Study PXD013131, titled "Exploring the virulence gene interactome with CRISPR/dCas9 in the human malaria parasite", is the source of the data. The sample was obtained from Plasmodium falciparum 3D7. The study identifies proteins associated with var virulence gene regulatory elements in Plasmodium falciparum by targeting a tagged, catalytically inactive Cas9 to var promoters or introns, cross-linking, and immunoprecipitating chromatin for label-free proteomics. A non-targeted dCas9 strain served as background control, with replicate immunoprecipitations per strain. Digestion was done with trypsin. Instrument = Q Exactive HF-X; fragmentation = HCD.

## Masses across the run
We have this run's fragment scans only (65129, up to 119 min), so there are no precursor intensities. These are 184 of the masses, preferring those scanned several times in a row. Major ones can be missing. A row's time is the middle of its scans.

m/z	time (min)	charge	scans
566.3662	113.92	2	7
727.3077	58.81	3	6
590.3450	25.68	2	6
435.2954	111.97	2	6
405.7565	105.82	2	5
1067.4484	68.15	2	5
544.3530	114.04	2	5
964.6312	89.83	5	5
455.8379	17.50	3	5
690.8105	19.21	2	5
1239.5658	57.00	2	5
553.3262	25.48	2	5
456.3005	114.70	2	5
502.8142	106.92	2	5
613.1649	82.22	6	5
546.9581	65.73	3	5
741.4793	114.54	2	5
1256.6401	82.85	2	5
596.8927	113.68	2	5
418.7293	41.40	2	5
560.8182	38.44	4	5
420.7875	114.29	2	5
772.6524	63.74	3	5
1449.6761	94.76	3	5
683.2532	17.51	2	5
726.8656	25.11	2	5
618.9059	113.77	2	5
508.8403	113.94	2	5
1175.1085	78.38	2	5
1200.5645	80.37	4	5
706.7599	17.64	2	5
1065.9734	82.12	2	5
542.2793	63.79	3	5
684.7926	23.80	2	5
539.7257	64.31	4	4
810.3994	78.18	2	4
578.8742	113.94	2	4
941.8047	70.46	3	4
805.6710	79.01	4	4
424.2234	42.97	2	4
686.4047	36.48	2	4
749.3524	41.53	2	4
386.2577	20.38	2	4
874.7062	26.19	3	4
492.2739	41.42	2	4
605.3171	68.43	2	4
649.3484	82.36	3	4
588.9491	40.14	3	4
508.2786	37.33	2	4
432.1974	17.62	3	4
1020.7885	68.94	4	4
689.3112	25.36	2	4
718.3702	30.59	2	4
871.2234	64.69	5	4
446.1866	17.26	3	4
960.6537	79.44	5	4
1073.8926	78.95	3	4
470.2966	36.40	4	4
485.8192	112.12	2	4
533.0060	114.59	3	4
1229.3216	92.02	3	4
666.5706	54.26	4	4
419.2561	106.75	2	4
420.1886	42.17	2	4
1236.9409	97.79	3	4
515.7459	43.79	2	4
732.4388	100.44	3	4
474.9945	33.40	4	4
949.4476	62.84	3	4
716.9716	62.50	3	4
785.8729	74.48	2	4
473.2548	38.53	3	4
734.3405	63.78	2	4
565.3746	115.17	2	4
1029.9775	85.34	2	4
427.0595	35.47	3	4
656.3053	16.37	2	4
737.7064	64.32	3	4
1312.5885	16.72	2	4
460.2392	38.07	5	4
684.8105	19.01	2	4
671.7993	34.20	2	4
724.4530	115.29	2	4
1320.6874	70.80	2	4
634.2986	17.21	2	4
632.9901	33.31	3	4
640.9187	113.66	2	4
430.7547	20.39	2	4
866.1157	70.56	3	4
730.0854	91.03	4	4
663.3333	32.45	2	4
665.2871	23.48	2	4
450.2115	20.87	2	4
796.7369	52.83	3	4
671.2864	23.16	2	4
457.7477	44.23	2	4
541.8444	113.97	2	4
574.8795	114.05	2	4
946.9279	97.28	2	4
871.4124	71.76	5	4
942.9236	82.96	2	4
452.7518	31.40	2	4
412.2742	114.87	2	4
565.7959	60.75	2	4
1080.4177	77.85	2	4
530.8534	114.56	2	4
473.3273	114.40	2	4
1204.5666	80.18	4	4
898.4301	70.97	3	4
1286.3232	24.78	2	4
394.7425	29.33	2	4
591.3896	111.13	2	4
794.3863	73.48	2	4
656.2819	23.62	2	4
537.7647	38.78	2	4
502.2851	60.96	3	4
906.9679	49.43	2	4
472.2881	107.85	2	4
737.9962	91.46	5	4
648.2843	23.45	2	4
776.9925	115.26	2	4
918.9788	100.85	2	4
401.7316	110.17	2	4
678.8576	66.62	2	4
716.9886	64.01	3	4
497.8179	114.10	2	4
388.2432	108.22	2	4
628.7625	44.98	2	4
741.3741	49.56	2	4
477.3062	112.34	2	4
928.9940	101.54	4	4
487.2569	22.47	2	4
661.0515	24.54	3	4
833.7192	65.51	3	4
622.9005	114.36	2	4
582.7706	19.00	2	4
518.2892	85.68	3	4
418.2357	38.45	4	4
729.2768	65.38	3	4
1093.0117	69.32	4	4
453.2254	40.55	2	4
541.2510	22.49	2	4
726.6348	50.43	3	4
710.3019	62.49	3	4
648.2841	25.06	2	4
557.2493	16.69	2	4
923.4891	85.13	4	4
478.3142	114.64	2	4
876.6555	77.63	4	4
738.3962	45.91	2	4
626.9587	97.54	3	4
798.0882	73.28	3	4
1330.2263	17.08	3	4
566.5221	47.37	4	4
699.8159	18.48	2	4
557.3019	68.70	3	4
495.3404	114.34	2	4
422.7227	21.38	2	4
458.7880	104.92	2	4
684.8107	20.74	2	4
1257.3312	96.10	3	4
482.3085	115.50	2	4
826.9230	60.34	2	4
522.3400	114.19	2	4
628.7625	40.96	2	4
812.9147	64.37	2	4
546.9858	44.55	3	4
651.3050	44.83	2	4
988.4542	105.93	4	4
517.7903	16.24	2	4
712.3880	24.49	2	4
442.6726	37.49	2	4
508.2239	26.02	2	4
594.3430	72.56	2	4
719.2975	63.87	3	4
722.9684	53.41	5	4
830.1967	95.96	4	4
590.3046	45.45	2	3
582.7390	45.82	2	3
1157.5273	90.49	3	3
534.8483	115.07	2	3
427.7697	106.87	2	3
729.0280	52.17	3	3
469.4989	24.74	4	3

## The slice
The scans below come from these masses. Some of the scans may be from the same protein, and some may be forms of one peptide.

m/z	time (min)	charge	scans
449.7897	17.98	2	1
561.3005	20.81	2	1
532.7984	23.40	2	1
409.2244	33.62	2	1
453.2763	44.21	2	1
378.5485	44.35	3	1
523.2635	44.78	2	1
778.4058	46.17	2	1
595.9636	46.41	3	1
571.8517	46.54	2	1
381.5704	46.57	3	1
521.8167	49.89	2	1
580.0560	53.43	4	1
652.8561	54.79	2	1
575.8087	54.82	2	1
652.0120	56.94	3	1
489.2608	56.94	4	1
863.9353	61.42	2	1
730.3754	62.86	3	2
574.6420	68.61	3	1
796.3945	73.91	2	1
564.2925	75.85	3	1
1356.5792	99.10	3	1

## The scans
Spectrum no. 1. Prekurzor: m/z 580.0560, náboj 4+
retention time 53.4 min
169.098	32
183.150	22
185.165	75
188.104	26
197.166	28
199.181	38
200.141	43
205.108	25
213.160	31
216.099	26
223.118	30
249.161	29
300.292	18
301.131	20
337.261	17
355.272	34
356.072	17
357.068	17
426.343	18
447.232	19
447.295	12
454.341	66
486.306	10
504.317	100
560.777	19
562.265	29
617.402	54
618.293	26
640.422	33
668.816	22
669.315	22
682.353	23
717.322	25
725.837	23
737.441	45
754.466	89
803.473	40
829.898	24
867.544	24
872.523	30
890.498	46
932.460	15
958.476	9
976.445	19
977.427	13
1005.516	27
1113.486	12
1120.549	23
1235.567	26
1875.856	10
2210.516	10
First choice: KLIVWNINTDDDSGEIGTAKK, firm
Protein: Receptor for activated c kinase (PF3D7_0826700, Q8IBA0)
Fragment ions: 447.295 [y4], 504.317 [y5], 617.402 [y6], 803.473 [y8], 890.498 [y9], 1005.516 [y10], 1120.549 [y11], 560.777 [y11(2+)], 1235.567 [y12], 618.293 [y12(2+)], 668.816 [y13(2+)], 725.837 [y14(2+)], 355.272 [b3], 454.341 [b4], 640.422 [b5], 754.466 [b6], 867.544 [b7], 486.306 [y5-H2O], 717.322 [y14-NH3(2+)], 337.261 [b3-H2O], 737.441 [b6-NH3], 426.343 [a4], 185.165 [internal IV-CO], 188.104 [internal NT-CO], 200.141 [internal AK], 213.160 [internal IV], 216.099 [internal NT], 301.131 [internal WN], 669.315 [y13(2+) isotope]

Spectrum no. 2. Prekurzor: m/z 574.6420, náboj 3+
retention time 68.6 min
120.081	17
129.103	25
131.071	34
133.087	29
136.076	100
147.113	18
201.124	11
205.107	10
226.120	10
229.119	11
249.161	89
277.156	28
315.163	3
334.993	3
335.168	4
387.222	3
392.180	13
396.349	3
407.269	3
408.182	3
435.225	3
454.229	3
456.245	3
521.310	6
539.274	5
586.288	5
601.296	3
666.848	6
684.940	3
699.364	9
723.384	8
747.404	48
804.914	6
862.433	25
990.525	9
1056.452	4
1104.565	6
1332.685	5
First choice: IYIDLNKDPENFLK, firm
Protein: Clathrin heavy chain (PF3D7_1219100, Q8I5L6)
Fragment ions: 147.113 [y1], 407.269 [y3], 521.310 [y4], 747.404 [y6], 862.433 [y7], 990.525 [y8], 1104.565 [y9], 1332.685 [y11], 666.848 [y11(2+)], 723.384 [y12(2+)], 804.914 [y13(2+)], 277.156 [b2], 129.103 [y1-H2O], 249.161 [a2], 201.124 [internal ID-CO], 229.119 [internal ID], 392.180 [internal YID], 456.245 [internal IDLN], 601.296 [internal PENFL], 120.081 [Imm-F], 136.076 [Imm-Y]

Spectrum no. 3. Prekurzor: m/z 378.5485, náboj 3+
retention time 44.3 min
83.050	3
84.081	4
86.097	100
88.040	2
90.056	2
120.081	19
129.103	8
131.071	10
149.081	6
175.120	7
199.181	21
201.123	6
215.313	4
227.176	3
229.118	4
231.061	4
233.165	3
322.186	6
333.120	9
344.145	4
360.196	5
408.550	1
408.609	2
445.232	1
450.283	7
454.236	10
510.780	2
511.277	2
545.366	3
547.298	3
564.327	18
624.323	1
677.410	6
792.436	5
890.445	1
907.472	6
First choice: LIDDINKFR, firm
Protein: Plasmodium RESA N-terminal domain-containing protein (PF3D7_0424600, Q8IFM0)
Fragment ions: 175.120 [y1], 322.186 [y2], 450.283 [y3], 564.327 [y4], 677.410 [y5], 792.436 [y6], 907.472 [y7], 454.236 [y7(2+)], 510.780 [y8(2+)], 227.176 [b2], 547.298 [y4-NH3], 890.445 [y7-NH3], 445.232 [y7-H2O(2+)], 199.181 [a2], 201.123 [internal ID-CO], 229.118 [internal ID], 231.061 [internal DD], 344.145 [internal IDD], 84.081 [Imm-K-NH3], 86.097 [Imm-L/I], 88.040 [Imm-D], 120.081 [Imm-F]

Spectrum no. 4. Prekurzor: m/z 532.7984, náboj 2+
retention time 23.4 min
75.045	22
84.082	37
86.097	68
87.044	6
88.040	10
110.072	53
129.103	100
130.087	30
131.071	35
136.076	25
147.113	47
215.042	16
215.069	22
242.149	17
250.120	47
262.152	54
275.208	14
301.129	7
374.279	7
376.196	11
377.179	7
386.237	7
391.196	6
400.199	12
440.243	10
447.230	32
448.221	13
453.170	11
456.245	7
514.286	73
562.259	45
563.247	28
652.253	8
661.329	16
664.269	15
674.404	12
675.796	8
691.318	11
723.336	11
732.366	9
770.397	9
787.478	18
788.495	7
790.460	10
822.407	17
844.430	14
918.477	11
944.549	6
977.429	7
First choice: NYLHYVKK, firm
Protein: 40S ribosomal protein S11, putative (PF3D7_0317600, O77381)
Fragment ions: 147.113 [y1], 275.208 [y2], 374.279 [y3], 674.404 [y5], 787.478 [y6], 391.196 [b3], 691.318 [b5], 918.477 [b7], 129.103 [y1-H2O], 130.087 [y1-NH3], 250.120 [a2], 400.199 [internal HYV], 84.082 [Imm-K-NH3], 86.097 [Imm-L/I], 110.072 [Imm-H], 136.076 [Imm-Y]

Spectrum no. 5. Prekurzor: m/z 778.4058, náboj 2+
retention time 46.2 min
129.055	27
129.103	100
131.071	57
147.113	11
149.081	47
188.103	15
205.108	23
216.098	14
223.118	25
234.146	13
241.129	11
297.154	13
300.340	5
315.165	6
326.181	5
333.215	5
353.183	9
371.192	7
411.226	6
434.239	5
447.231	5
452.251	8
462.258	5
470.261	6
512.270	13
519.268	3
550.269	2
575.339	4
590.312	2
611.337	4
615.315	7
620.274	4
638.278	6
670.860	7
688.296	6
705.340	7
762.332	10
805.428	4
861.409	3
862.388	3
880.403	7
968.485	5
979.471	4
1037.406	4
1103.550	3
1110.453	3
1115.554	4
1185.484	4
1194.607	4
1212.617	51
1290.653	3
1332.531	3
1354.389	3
First choice: NTKPFYETIEVSK, firm
Protein: 60S ribosomal protein L13 (PF3D7_0814000, Q8IAX6)
Fragment ions: 147.113 [y1], 234.146 [y2], 333.215 [y3], 462.258 [y4], 575.339 [y5], 805.428 [y7], 968.485 [y8], 1115.554 [y9], 1212.617 [y10], 670.860 [y11(2+)], 216.098 [b2], 705.340 [b12(2+)], 129.103 [y1-H2O], 1194.607 [y10-H2O], 326.181 [b3-H2O], 188.103 [a2]

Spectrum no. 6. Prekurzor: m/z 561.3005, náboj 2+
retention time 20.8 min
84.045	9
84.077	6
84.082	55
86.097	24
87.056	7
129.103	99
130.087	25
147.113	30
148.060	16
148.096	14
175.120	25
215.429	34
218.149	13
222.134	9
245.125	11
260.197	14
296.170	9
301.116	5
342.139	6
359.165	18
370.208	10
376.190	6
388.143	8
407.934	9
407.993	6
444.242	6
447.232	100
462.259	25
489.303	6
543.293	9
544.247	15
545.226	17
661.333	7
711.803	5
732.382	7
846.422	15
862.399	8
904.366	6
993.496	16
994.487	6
First choice: KFNNETQIK, firm
Protein: Uncharacterized protein (PF3D7_1115800, Q8IIK7)
Fragment ions: 147.113 [y1], 260.197 [y2], 489.303 [y4], 732.382 [y6], 846.422 [y7], 993.496 [y8], 862.399 [b7], 129.103 [y1-H2O], 130.087 [y1-NH3], 359.165 [b6-NH3(2+)], 84.045 [Imm-E-H2O], 84.082 [Imm-K-NH3], 86.097 [Imm-L/I], 87.056 [Imm-N]

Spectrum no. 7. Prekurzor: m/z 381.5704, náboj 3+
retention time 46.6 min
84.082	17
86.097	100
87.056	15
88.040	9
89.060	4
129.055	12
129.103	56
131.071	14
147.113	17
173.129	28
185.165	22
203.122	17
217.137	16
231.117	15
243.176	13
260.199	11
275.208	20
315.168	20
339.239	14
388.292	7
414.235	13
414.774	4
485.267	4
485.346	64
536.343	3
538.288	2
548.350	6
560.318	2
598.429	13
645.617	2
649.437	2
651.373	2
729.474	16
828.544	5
First choice: NSLVMIPLKK, firm
Protein: 60S ribosomal protein L13 (PF3D7_0814000, Q8IAX6)
Fragment ions: 147.113 [y1], 275.208 [y2], 388.292 [y3], 485.346 [y4], 243.176 [y4(2+)], 598.429 [y5], 729.474 [y6], 828.544 [y7], 414.774 [y7(2+)], 315.168 [b3], 414.235 [b4], 129.103 [y1-H2O], 87.056 [a1], 203.122 [internal VM-CO], 231.117 [internal VM], 339.239 [internal PLK], 84.082 [Imm-K-NH3], 86.097 [Imm-L/I]

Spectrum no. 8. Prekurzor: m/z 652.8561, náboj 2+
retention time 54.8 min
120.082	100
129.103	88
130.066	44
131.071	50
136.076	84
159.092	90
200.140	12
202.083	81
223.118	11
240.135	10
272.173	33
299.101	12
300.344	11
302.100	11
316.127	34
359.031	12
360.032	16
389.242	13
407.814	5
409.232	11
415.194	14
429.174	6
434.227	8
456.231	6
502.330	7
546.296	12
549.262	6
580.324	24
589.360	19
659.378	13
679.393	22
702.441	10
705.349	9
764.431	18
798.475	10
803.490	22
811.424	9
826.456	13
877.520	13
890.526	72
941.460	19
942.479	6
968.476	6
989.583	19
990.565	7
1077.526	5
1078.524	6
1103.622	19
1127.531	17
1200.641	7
First choice: NSNVSTLSLLEK, firm
Protein: Histone chaperone domain-containing protein (PF3D7_1140200, Q8IHW3)
Fragment ions: 389.242 [y3], 502.330 [y4], 589.360 [y5], 702.441 [y6], 803.490 [y7], 890.526 [y8], 989.583 [y9], 1103.622 [y10], 202.083 [b2], 316.127 [b3], 415.194 [b4], 129.103 [y1-H2O], 299.101 [b3-NH3]

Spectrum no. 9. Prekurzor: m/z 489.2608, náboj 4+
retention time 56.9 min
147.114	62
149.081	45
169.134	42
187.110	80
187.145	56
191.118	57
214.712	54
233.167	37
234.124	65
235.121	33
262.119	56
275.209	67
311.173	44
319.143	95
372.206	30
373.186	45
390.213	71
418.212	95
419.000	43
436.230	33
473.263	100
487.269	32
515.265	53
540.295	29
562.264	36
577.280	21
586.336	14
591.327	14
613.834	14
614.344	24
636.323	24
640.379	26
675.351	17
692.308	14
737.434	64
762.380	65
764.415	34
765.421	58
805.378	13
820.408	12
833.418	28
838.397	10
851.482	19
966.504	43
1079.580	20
First choice: FNGVPVNFLDNPHIDKK, firm
Protein: RNA-binding protein, putative (PF3D7_1330800, Q8IE18)
Fragment ions: 147.114 [y1], 275.209 [y2], 640.379 [y5], 737.434 [y6], 851.482 [y7], 966.504 [y8], 1079.580 [y9], 540.295 [y9(2+)], 613.834 [y10(2+)], 262.119 [b2], 319.143 [b3], 418.212 [b4], 515.265 [b5], 187.110 [y3-NH3(2+)], 234.124 [a2], 390.213 [a4], 487.269 [a5], 235.121 [internal PH], 311.173 [internal PVN], 591.327 [internal PHIDK]

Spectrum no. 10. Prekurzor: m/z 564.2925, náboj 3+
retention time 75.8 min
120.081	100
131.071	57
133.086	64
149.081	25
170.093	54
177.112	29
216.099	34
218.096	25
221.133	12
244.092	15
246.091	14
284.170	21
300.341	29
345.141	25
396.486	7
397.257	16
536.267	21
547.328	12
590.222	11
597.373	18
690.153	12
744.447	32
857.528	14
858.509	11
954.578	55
First choice: NMTNEFPLFTVLHK, firm
Protein: Glycerol-3-phosphate dehydrogenase [NAD(+)] (PF3D7_1216200, Q8I5P5)
Fragment ions: 284.170 [y2], 397.257 [y3], 597.373 [y5], 744.447 [y6], 857.528 [y7], 954.578 [y8], 246.091 [b2], 590.222 [b5], 218.096 [a2], 216.099 [internal TN], 244.092 [internal NE], 345.141 [internal TNE], 120.081 [Imm-F]

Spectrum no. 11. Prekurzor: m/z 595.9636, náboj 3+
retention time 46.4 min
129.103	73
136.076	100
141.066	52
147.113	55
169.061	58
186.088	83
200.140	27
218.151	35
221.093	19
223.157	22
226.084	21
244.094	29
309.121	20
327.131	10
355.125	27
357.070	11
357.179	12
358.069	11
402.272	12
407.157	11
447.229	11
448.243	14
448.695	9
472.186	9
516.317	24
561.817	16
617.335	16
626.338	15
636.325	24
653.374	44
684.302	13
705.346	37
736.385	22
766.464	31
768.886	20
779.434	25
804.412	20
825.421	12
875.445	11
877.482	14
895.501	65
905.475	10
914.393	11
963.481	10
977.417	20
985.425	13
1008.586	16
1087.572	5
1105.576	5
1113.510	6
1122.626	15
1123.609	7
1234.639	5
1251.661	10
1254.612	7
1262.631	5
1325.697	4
First choice: ANEGYENIELHNALAK, firm
Protein: Clathrin heavy chain (PF3D7_1219100, Q8I5L6)
Fragment ions: 147.113 [y1], 218.151 [y2], 402.272 [y4], 516.317 [y5], 653.374 [y6], 766.464 [y7], 895.501 [y8], 1008.586 [y9], 1122.626 [y10], 561.817 [y10(2+)], 1251.661 [y11], 626.338 [y11(2+)], 736.385 [y13(2+)], 186.088 [b2], 129.103 [y1-H2O], 200.140 [y2-H2O], 877.482 [y8-H2O], 1234.639 [y11-NH3], 617.335 [y11-H2O(2+)], 169.061 [b2-NH3], 355.125 [b4-NH3], 684.302 [b12-NH3(2+)], 221.093 [internal GY], 226.084 [internal NE-H2O], 244.094 [internal NE], 357.179 [internal ENI], 407.157 [internal YEN], 136.076 [Imm-Y]

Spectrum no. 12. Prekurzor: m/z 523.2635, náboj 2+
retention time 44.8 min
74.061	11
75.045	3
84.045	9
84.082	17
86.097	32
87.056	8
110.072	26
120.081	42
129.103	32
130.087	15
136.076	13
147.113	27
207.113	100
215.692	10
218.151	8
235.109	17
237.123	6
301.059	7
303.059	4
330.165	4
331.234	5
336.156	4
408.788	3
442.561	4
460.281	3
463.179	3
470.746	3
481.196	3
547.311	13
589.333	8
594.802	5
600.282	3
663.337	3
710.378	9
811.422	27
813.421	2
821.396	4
First choice: SFTYSELAK, firm
Protein: Uncharacterized protein (PF3D7_1328300, Q8IE43)
Fragment ions: 147.113 [y1], 218.151 [y2], 331.234 [y3], 460.281 [y4], 547.311 [y5], 710.378 [y6], 811.422 [y7], 235.109 [b2], 336.156 [b3], 129.103 [y1-H2O], 130.087 [y1-NH3], 470.746 [y8-H2O(2+)], 207.113 [a2], 330.165 [internal SEL], 481.196 [internal TYSE], 74.061 [Imm-T], 84.045 [Imm-E-H2O], 84.082 [Imm-K-NH3], 86.097 [Imm-L/I], 120.081 [Imm-F], 136.076 [Imm-Y]

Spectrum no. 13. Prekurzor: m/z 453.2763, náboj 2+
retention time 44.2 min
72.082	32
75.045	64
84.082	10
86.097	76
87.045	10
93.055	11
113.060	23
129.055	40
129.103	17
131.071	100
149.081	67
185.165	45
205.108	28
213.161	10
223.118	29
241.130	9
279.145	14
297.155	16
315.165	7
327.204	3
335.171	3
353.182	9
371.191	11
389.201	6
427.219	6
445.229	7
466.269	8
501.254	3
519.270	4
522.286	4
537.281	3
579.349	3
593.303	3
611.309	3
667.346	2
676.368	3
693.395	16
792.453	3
First choice: LVNIGYVK, firm
Protein: Pre-mRNA-splicing factor 38B, putative (PF3D7_1407300, Q8IM21)
Fragment ions: 466.269 [y4], 579.349 [y5], 693.395 [y6], 213.161 [b2], 327.204 [b3], 129.103 [y1-H2O], 676.368 [y6-NH3], 185.165 [a2], 72.082 [Imm-V], 84.082 [Imm-K-NH3], 86.097 [Imm-L/I]

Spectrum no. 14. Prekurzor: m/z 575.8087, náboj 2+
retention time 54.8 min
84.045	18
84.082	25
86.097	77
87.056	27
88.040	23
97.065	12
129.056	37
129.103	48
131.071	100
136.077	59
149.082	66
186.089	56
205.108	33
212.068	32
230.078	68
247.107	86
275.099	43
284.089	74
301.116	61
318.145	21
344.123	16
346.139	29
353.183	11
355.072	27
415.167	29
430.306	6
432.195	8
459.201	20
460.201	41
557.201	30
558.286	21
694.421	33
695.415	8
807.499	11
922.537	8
First choice: NNDIYTGILK, good
Protein: Nucleolar complex protein 2, putative (PF3D7_1340300, Q8IDT3)
Fragment ions: 430.306 [y4], 694.421 [y6], 807.499 [y7], 922.537 [y8], 344.123 [b3], 129.103 [y1-H2O], 212.068 [b2-NH3], 87.056 [a1], 84.082 [Imm-K-NH3], 86.097 [Imm-L/I], 88.040 [Imm-D], 136.077 [Imm-Y]

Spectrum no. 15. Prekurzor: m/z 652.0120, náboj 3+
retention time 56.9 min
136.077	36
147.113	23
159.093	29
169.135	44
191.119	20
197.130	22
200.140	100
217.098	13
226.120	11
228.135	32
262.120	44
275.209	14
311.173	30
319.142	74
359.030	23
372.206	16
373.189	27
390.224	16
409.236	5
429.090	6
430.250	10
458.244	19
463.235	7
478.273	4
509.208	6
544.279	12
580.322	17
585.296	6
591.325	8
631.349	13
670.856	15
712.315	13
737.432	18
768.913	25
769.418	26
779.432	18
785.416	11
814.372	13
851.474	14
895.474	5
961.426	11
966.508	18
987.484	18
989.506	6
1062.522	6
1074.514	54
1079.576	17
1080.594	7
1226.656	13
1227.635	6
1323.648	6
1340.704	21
Same neutral mass as scan 9, in a different charge state and at about the same time. Recurring here: that scan's b2, b3, y1, y2, y6, y7, y8 and y9.
First choice: FNGVPVNFLDNPHIDKK, firm
Protein: RNA-binding protein, putative (PF3D7_1330800, Q8IE18)
Fragment ions: 147.113 [y1], 275.209 [y2], 737.432 [y6], 851.474 [y7], 966.508 [y8], 1079.576 [y9], 1226.656 [y10], 1340.704 [y11], 670.856 [y11(2+)], 768.913 [y13(2+)], 262.120 [b2], 319.142 [b3], 895.474 [y16-NH3(2+)], 311.173 [internal PVN], 458.244 [internal PVNF], 463.235 [internal PHID], 591.325 [internal PHIDK], 769.418 [y13(2+) isotope]

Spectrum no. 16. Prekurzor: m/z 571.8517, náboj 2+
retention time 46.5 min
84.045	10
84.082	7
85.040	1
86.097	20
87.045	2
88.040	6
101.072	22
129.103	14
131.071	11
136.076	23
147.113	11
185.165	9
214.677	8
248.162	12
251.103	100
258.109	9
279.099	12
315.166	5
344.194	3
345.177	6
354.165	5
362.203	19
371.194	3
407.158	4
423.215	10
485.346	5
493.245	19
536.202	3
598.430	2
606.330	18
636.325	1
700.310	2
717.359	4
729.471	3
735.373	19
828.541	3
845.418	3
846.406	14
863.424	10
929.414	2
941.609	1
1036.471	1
Same neutral mass as scan 7, in a different charge state and at about the same time. Recurring here: scan 7's b3, y1, y4, y5, y6 and y7.
First choice: NSLVMIPLKK, good
Protein: 60S ribosomal protein L13 (PF3D7_0814000, Q8IAX6)
Fragment ions: 147.113 [y1], 485.346 [y4], 598.430 [y5], 729.471 [y6], 828.541 [y7], 315.166 [b3], 129.103 [y1-H2O], 84.082 [Imm-K-NH3], 86.097 [Imm-L/I]
Probable second peptide in the scan: DYQELMNTK, 2+, precursor 571.26. Ions: 248.162 [y2], 279.099 [b2], 362.203 [y3], 407.158 [b3], 493.245 [y4], 536.202 [b4], 606.330 [y5], 735.373 [y6]

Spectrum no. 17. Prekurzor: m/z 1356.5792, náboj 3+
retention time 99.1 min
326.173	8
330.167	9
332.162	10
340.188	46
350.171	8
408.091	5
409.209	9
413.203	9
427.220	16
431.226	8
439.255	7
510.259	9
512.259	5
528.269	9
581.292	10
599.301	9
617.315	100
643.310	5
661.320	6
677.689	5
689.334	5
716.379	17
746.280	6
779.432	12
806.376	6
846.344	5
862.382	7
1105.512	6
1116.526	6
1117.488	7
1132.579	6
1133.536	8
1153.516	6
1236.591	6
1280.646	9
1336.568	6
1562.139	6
First choice: no confident match

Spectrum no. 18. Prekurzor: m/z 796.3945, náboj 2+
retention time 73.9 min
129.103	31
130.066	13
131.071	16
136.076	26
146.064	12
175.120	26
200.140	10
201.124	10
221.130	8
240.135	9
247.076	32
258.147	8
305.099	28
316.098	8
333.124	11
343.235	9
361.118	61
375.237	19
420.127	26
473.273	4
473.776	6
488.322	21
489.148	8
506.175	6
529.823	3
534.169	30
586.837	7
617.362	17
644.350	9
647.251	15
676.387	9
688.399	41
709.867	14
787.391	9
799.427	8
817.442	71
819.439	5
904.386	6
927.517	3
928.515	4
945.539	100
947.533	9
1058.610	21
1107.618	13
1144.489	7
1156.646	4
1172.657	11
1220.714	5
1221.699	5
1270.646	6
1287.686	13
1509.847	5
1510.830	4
First choice: (ac)-MMDNIKEAEISLR, firm
Protein: Receptor for activated c kinase (PF3D7_0826700, Q8IBA0)
Fragment ions: 175.120 [y1], 375.237 [y3], 488.322 [y4], 617.362 [y5], 688.399 [y6], 817.442 [y7], 945.539 [y8], 473.273 [y8(2+)], 1058.610 [y9], 529.823 [y9(2+)], 1172.657 [y10], 586.837 [y10(2+)], 1287.686 [y11], 644.350 [y11(2+)], 709.867 [y12(2+)], 305.099 [b2], 420.127 [b3], 534.169 [b4], 647.251 [b5], 904.386 [b7], 799.427 [y7-H2O], 927.517 [y8-H2O], 928.515 [y8-NH3], 1270.646 [y11-NH3], 146.064 [a1], 506.175 [a4], 787.391 [precursor-H2O(2+)], 201.124 [internal IS], 240.135 [internal KE-H2O], 247.076 [internal MD], 258.147 [internal KE], 361.118 [internal MDN]

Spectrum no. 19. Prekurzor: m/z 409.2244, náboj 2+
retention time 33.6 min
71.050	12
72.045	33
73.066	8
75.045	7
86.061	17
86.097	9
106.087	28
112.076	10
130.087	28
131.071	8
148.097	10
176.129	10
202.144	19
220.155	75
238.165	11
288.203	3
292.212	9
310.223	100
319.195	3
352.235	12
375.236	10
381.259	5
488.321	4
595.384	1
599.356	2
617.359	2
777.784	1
Relative to scan 18, this peptide measures about 774.34 Da lighter. Recurring here: scan 18's y3, y4 and y5.
First choice: EAEISLR, good
Protein: Receptor for activated c kinase (PF3D7_0826700, Q8IBA0)
Fragment ions: 288.203 [y2], 375.236 [y3], 488.321 [y4], 617.359 [y5], 599.356 [y5-H2O], 86.097 [Imm-L/I]

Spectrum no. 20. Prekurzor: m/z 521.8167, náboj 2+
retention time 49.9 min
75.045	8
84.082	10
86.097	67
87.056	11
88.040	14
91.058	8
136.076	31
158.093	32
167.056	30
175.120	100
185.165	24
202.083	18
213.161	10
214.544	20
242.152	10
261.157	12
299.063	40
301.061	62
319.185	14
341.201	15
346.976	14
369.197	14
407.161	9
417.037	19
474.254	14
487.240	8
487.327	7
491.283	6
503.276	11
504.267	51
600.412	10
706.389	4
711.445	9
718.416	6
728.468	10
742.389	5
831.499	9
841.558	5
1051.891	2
First choice: NSIQIILNK, firm
Protein: Nucleolar complex protein 2, putative (PF3D7_1340300, Q8IDT3)
Fragment ions: 261.157 [y2], 487.327 [y4], 600.412 [y5], 728.468 [y6], 841.558 [y7], 202.083 [b2], 711.445 [y6-NH3], 87.056 [a1], 84.082 [Imm-K-NH3], 86.097 [Imm-L/I]

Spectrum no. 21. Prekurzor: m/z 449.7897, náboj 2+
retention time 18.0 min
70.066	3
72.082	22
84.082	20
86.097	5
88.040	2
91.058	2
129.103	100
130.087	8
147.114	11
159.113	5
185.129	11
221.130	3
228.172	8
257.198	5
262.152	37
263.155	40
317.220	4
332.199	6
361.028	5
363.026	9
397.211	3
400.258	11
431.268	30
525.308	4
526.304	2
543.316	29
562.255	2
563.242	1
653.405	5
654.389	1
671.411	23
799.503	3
First choice: VKKPEGLK, good
Protein: Nucleoplasmin-like domain-containing protein (PF3D7_0813300, C0H4U4)
Fragment ions: 147.114 [y1], 317.220 [y3], 543.316 [y5], 671.411 [y6], 799.503 [y7], 400.258 [y7(2+)], 228.172 [b2], 129.103 [y1-H2O], 130.087 [y1-NH3], 525.308 [y5-H2O], 263.155 [y5-H2O(2+)], 653.405 [y6-H2O], 654.389 [y6-NH3], 257.198 [internal KK], 397.211 [internal PEGL], 70.066 [Imm-P], 72.082 [Imm-V], 84.082 [Imm-K-NH3], 86.097 [Imm-L/I]

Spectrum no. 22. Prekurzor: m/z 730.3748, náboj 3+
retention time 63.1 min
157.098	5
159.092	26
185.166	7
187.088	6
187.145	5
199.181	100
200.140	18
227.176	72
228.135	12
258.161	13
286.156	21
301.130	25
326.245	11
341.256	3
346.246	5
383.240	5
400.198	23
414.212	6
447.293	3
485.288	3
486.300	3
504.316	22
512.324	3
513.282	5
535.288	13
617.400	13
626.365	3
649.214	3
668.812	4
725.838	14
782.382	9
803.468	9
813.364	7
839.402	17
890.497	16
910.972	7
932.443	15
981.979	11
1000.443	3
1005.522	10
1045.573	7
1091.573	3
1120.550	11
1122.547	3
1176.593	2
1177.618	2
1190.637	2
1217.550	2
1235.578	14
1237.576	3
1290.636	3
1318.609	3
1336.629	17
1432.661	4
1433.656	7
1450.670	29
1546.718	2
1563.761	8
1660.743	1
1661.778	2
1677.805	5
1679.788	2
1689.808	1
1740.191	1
Relative to scan 1, this peptide measures about 128.09 Da lighter. The peaks in common include that scan's y6, y8, y9, y10, y11, y12, y13(2+) and y14(2+). Moved by the same mass: that scan's b3 to 227.176 (b2 here), b4 to 326.245 (b3 here), b5 to 512.324 (b4 here), b6 to 626.365 (b5 here).
First choice: LIVWNINTDDDSGEIGTAKK, firm
Protein: Receptor for activated c kinase (PF3D7_0826700, Q8IBA0)
Fragment ions: 346.246 [y3], 447.293 [y4], 504.316 [y5], 617.400 [y6], 803.468 [y8], 890.497 [y9], 1005.522 [y10], 1120.550 [y11], 1235.578 [y12], 1336.629 [y13], 668.812 [y13(2+)], 1450.670 [y14], 725.838 [y14(2+)], 1563.761 [y15], 782.382 [y15(2+)], 1677.805 [y16], 839.402 [y16(2+)], 932.443 [y17(2+)], 981.979 [y18(2+)], 227.176 [b2], 326.245 [b3], 512.324 [b4], 626.365 [b5], 486.300 [y5-H2O], 1318.609 [y13-H2O], 1432.661 [y14-H2O], 1546.718 [y15-NH3], 199.181 [a2], 200.140 [internal AK], 228.135 [internal NI], 258.161 [internal VW-CO], 286.156 [internal VW], 301.130 [internal WN], 400.198 [internal VWN], 414.212 [internal WNI], 513.282 [internal IVWN], 159.092 [Imm-W], 1433.656 [y14-H2O isotope]

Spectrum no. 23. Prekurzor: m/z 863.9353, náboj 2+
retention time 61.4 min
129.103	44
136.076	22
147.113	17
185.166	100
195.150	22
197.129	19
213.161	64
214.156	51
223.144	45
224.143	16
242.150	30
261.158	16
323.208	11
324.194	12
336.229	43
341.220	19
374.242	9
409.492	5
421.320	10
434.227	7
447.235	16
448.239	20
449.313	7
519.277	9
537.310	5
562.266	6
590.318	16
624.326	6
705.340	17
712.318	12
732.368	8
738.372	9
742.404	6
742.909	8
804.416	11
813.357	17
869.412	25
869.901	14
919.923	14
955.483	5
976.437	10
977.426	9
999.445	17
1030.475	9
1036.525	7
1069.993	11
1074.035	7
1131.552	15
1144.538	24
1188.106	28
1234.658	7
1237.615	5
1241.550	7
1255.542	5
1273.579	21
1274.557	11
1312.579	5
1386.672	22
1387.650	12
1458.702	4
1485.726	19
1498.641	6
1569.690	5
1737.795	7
First choice: QIVLENYENSYLNK, firm
Protein: Nucleolar complex protein 2, putative (PF3D7_1340300, Q8IDT3)
Fragment ions: 147.113 [y1], 261.158 [y2], 374.242 [y3], 537.310 [y4], 624.326 [y5], 738.372 [y6], 1030.475 [y8], 1144.538 [y9], 1273.579 [y10], 1386.672 [y11], 1485.726 [y12], 242.150 [b2], 341.220 [b3], 129.103 [y1-H2O], 1255.542 [y10-H2O], 224.143 [b2-H2O], 323.208 [b3-H2O], 324.194 [b3-NH3], 214.156 [a2], 136.076 [Imm-Y]

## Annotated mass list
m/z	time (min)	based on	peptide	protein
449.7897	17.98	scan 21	VKKPEGLK	Nucleoplasmin-like domain-containing protein (C0H4U4)
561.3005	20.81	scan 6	KFNNETQIK	Uncharacterized protein (Q8IIK7)
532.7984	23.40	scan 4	NYLHYVKK	40S ribosomal protein S11, putative (O77381)
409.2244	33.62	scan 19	EAEISLR	Receptor for activated c kinase (Q8IBA0)
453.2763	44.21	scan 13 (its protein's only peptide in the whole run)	LVNIGYVK	Pre-mRNA-splicing factor 38B, putative (Q8IM21) (rests on one peptide)
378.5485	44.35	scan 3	LIDDINKFR	Plasmodium RESA N-terminal domain-containing protein (Q8IFM0)
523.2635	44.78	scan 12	SFTYSELAK	Uncharacterized protein (Q8IE43)
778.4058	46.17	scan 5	NTKPFYETIEVSK	60S ribosomal protein L13 (Q8IAX6)
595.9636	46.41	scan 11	ANEGYENIELHNALAK	Clathrin heavy chain (Q8I5L6)
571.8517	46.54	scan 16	NSLVMIPLKK	60S ribosomal protein L13 (Q8IAX6)
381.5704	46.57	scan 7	NSLVMIPLKK	60S ribosomal protein L13 (Q8IAX6)
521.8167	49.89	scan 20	NSIQIILNK	Nucleolar complex protein 2, putative (Q8IDT3)
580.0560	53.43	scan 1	KLIVWNINTDDDSGEIGTAKK	Receptor for activated c kinase (Q8IBA0)
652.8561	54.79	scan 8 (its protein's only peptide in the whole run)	NSNVSTLSLLEK	Histone chaperone domain-containing protein (Q8IHW3) (rests on one peptide)
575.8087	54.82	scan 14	NNDIYTGILK	Nucleolar complex protein 2, putative (Q8IDT3)
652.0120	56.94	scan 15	FNGVPVNFLDNPHIDKK	RNA-binding protein, putative (Q8IE18)
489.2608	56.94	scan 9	FNGVPVNFLDNPHIDKK	RNA-binding protein, putative (Q8IE18)
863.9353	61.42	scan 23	QIVLENYENSYLNK	Nucleolar complex protein 2, putative (Q8IDT3)
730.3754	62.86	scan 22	LIVWNINTDDDSGEIGTAKK	Receptor for activated c kinase (Q8IBA0)
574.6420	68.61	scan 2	IYIDLNKDPENFLK	Clathrin heavy chain (Q8I5L6)
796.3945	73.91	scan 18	(ac)-MMDNIKEAEISLR	Receptor for activated c kinase (Q8IBA0)
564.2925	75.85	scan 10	NMTNEFPLFTVLHK	Glycerol-3-phosphate dehydrogenase [NAD(+)] (Q8I5P5)
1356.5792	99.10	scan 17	not assigned	-

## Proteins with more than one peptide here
- Scans 1, 18, 19 and 22: 4 peptides of Receptor for activated c kinase (PF3D7_0826700, Q8IBA0). These scans cover residues 1-13 and 46-66 of its 323 residues.
- Scans 2 and 11: 2 peptides of Clathrin heavy chain (PF3D7_1219100, Q8I5L6). These scans cover residues 1071-1100 of its 1997 residues.
- Scans 5, 7 and 16: 2 peptides of 60S ribosomal protein L13 (PF3D7_0814000, Q8IAX6). These scans cover residues 120-129 and 166-178 of its 215 residues.
- Scans 14, 20 and 23: 3 peptides of Nucleolar complex protein 2, putative (PF3D7_1340300, Q8IDT3). These scans cover residues 413-422, 798-806 and 834-847 of its 955 residues.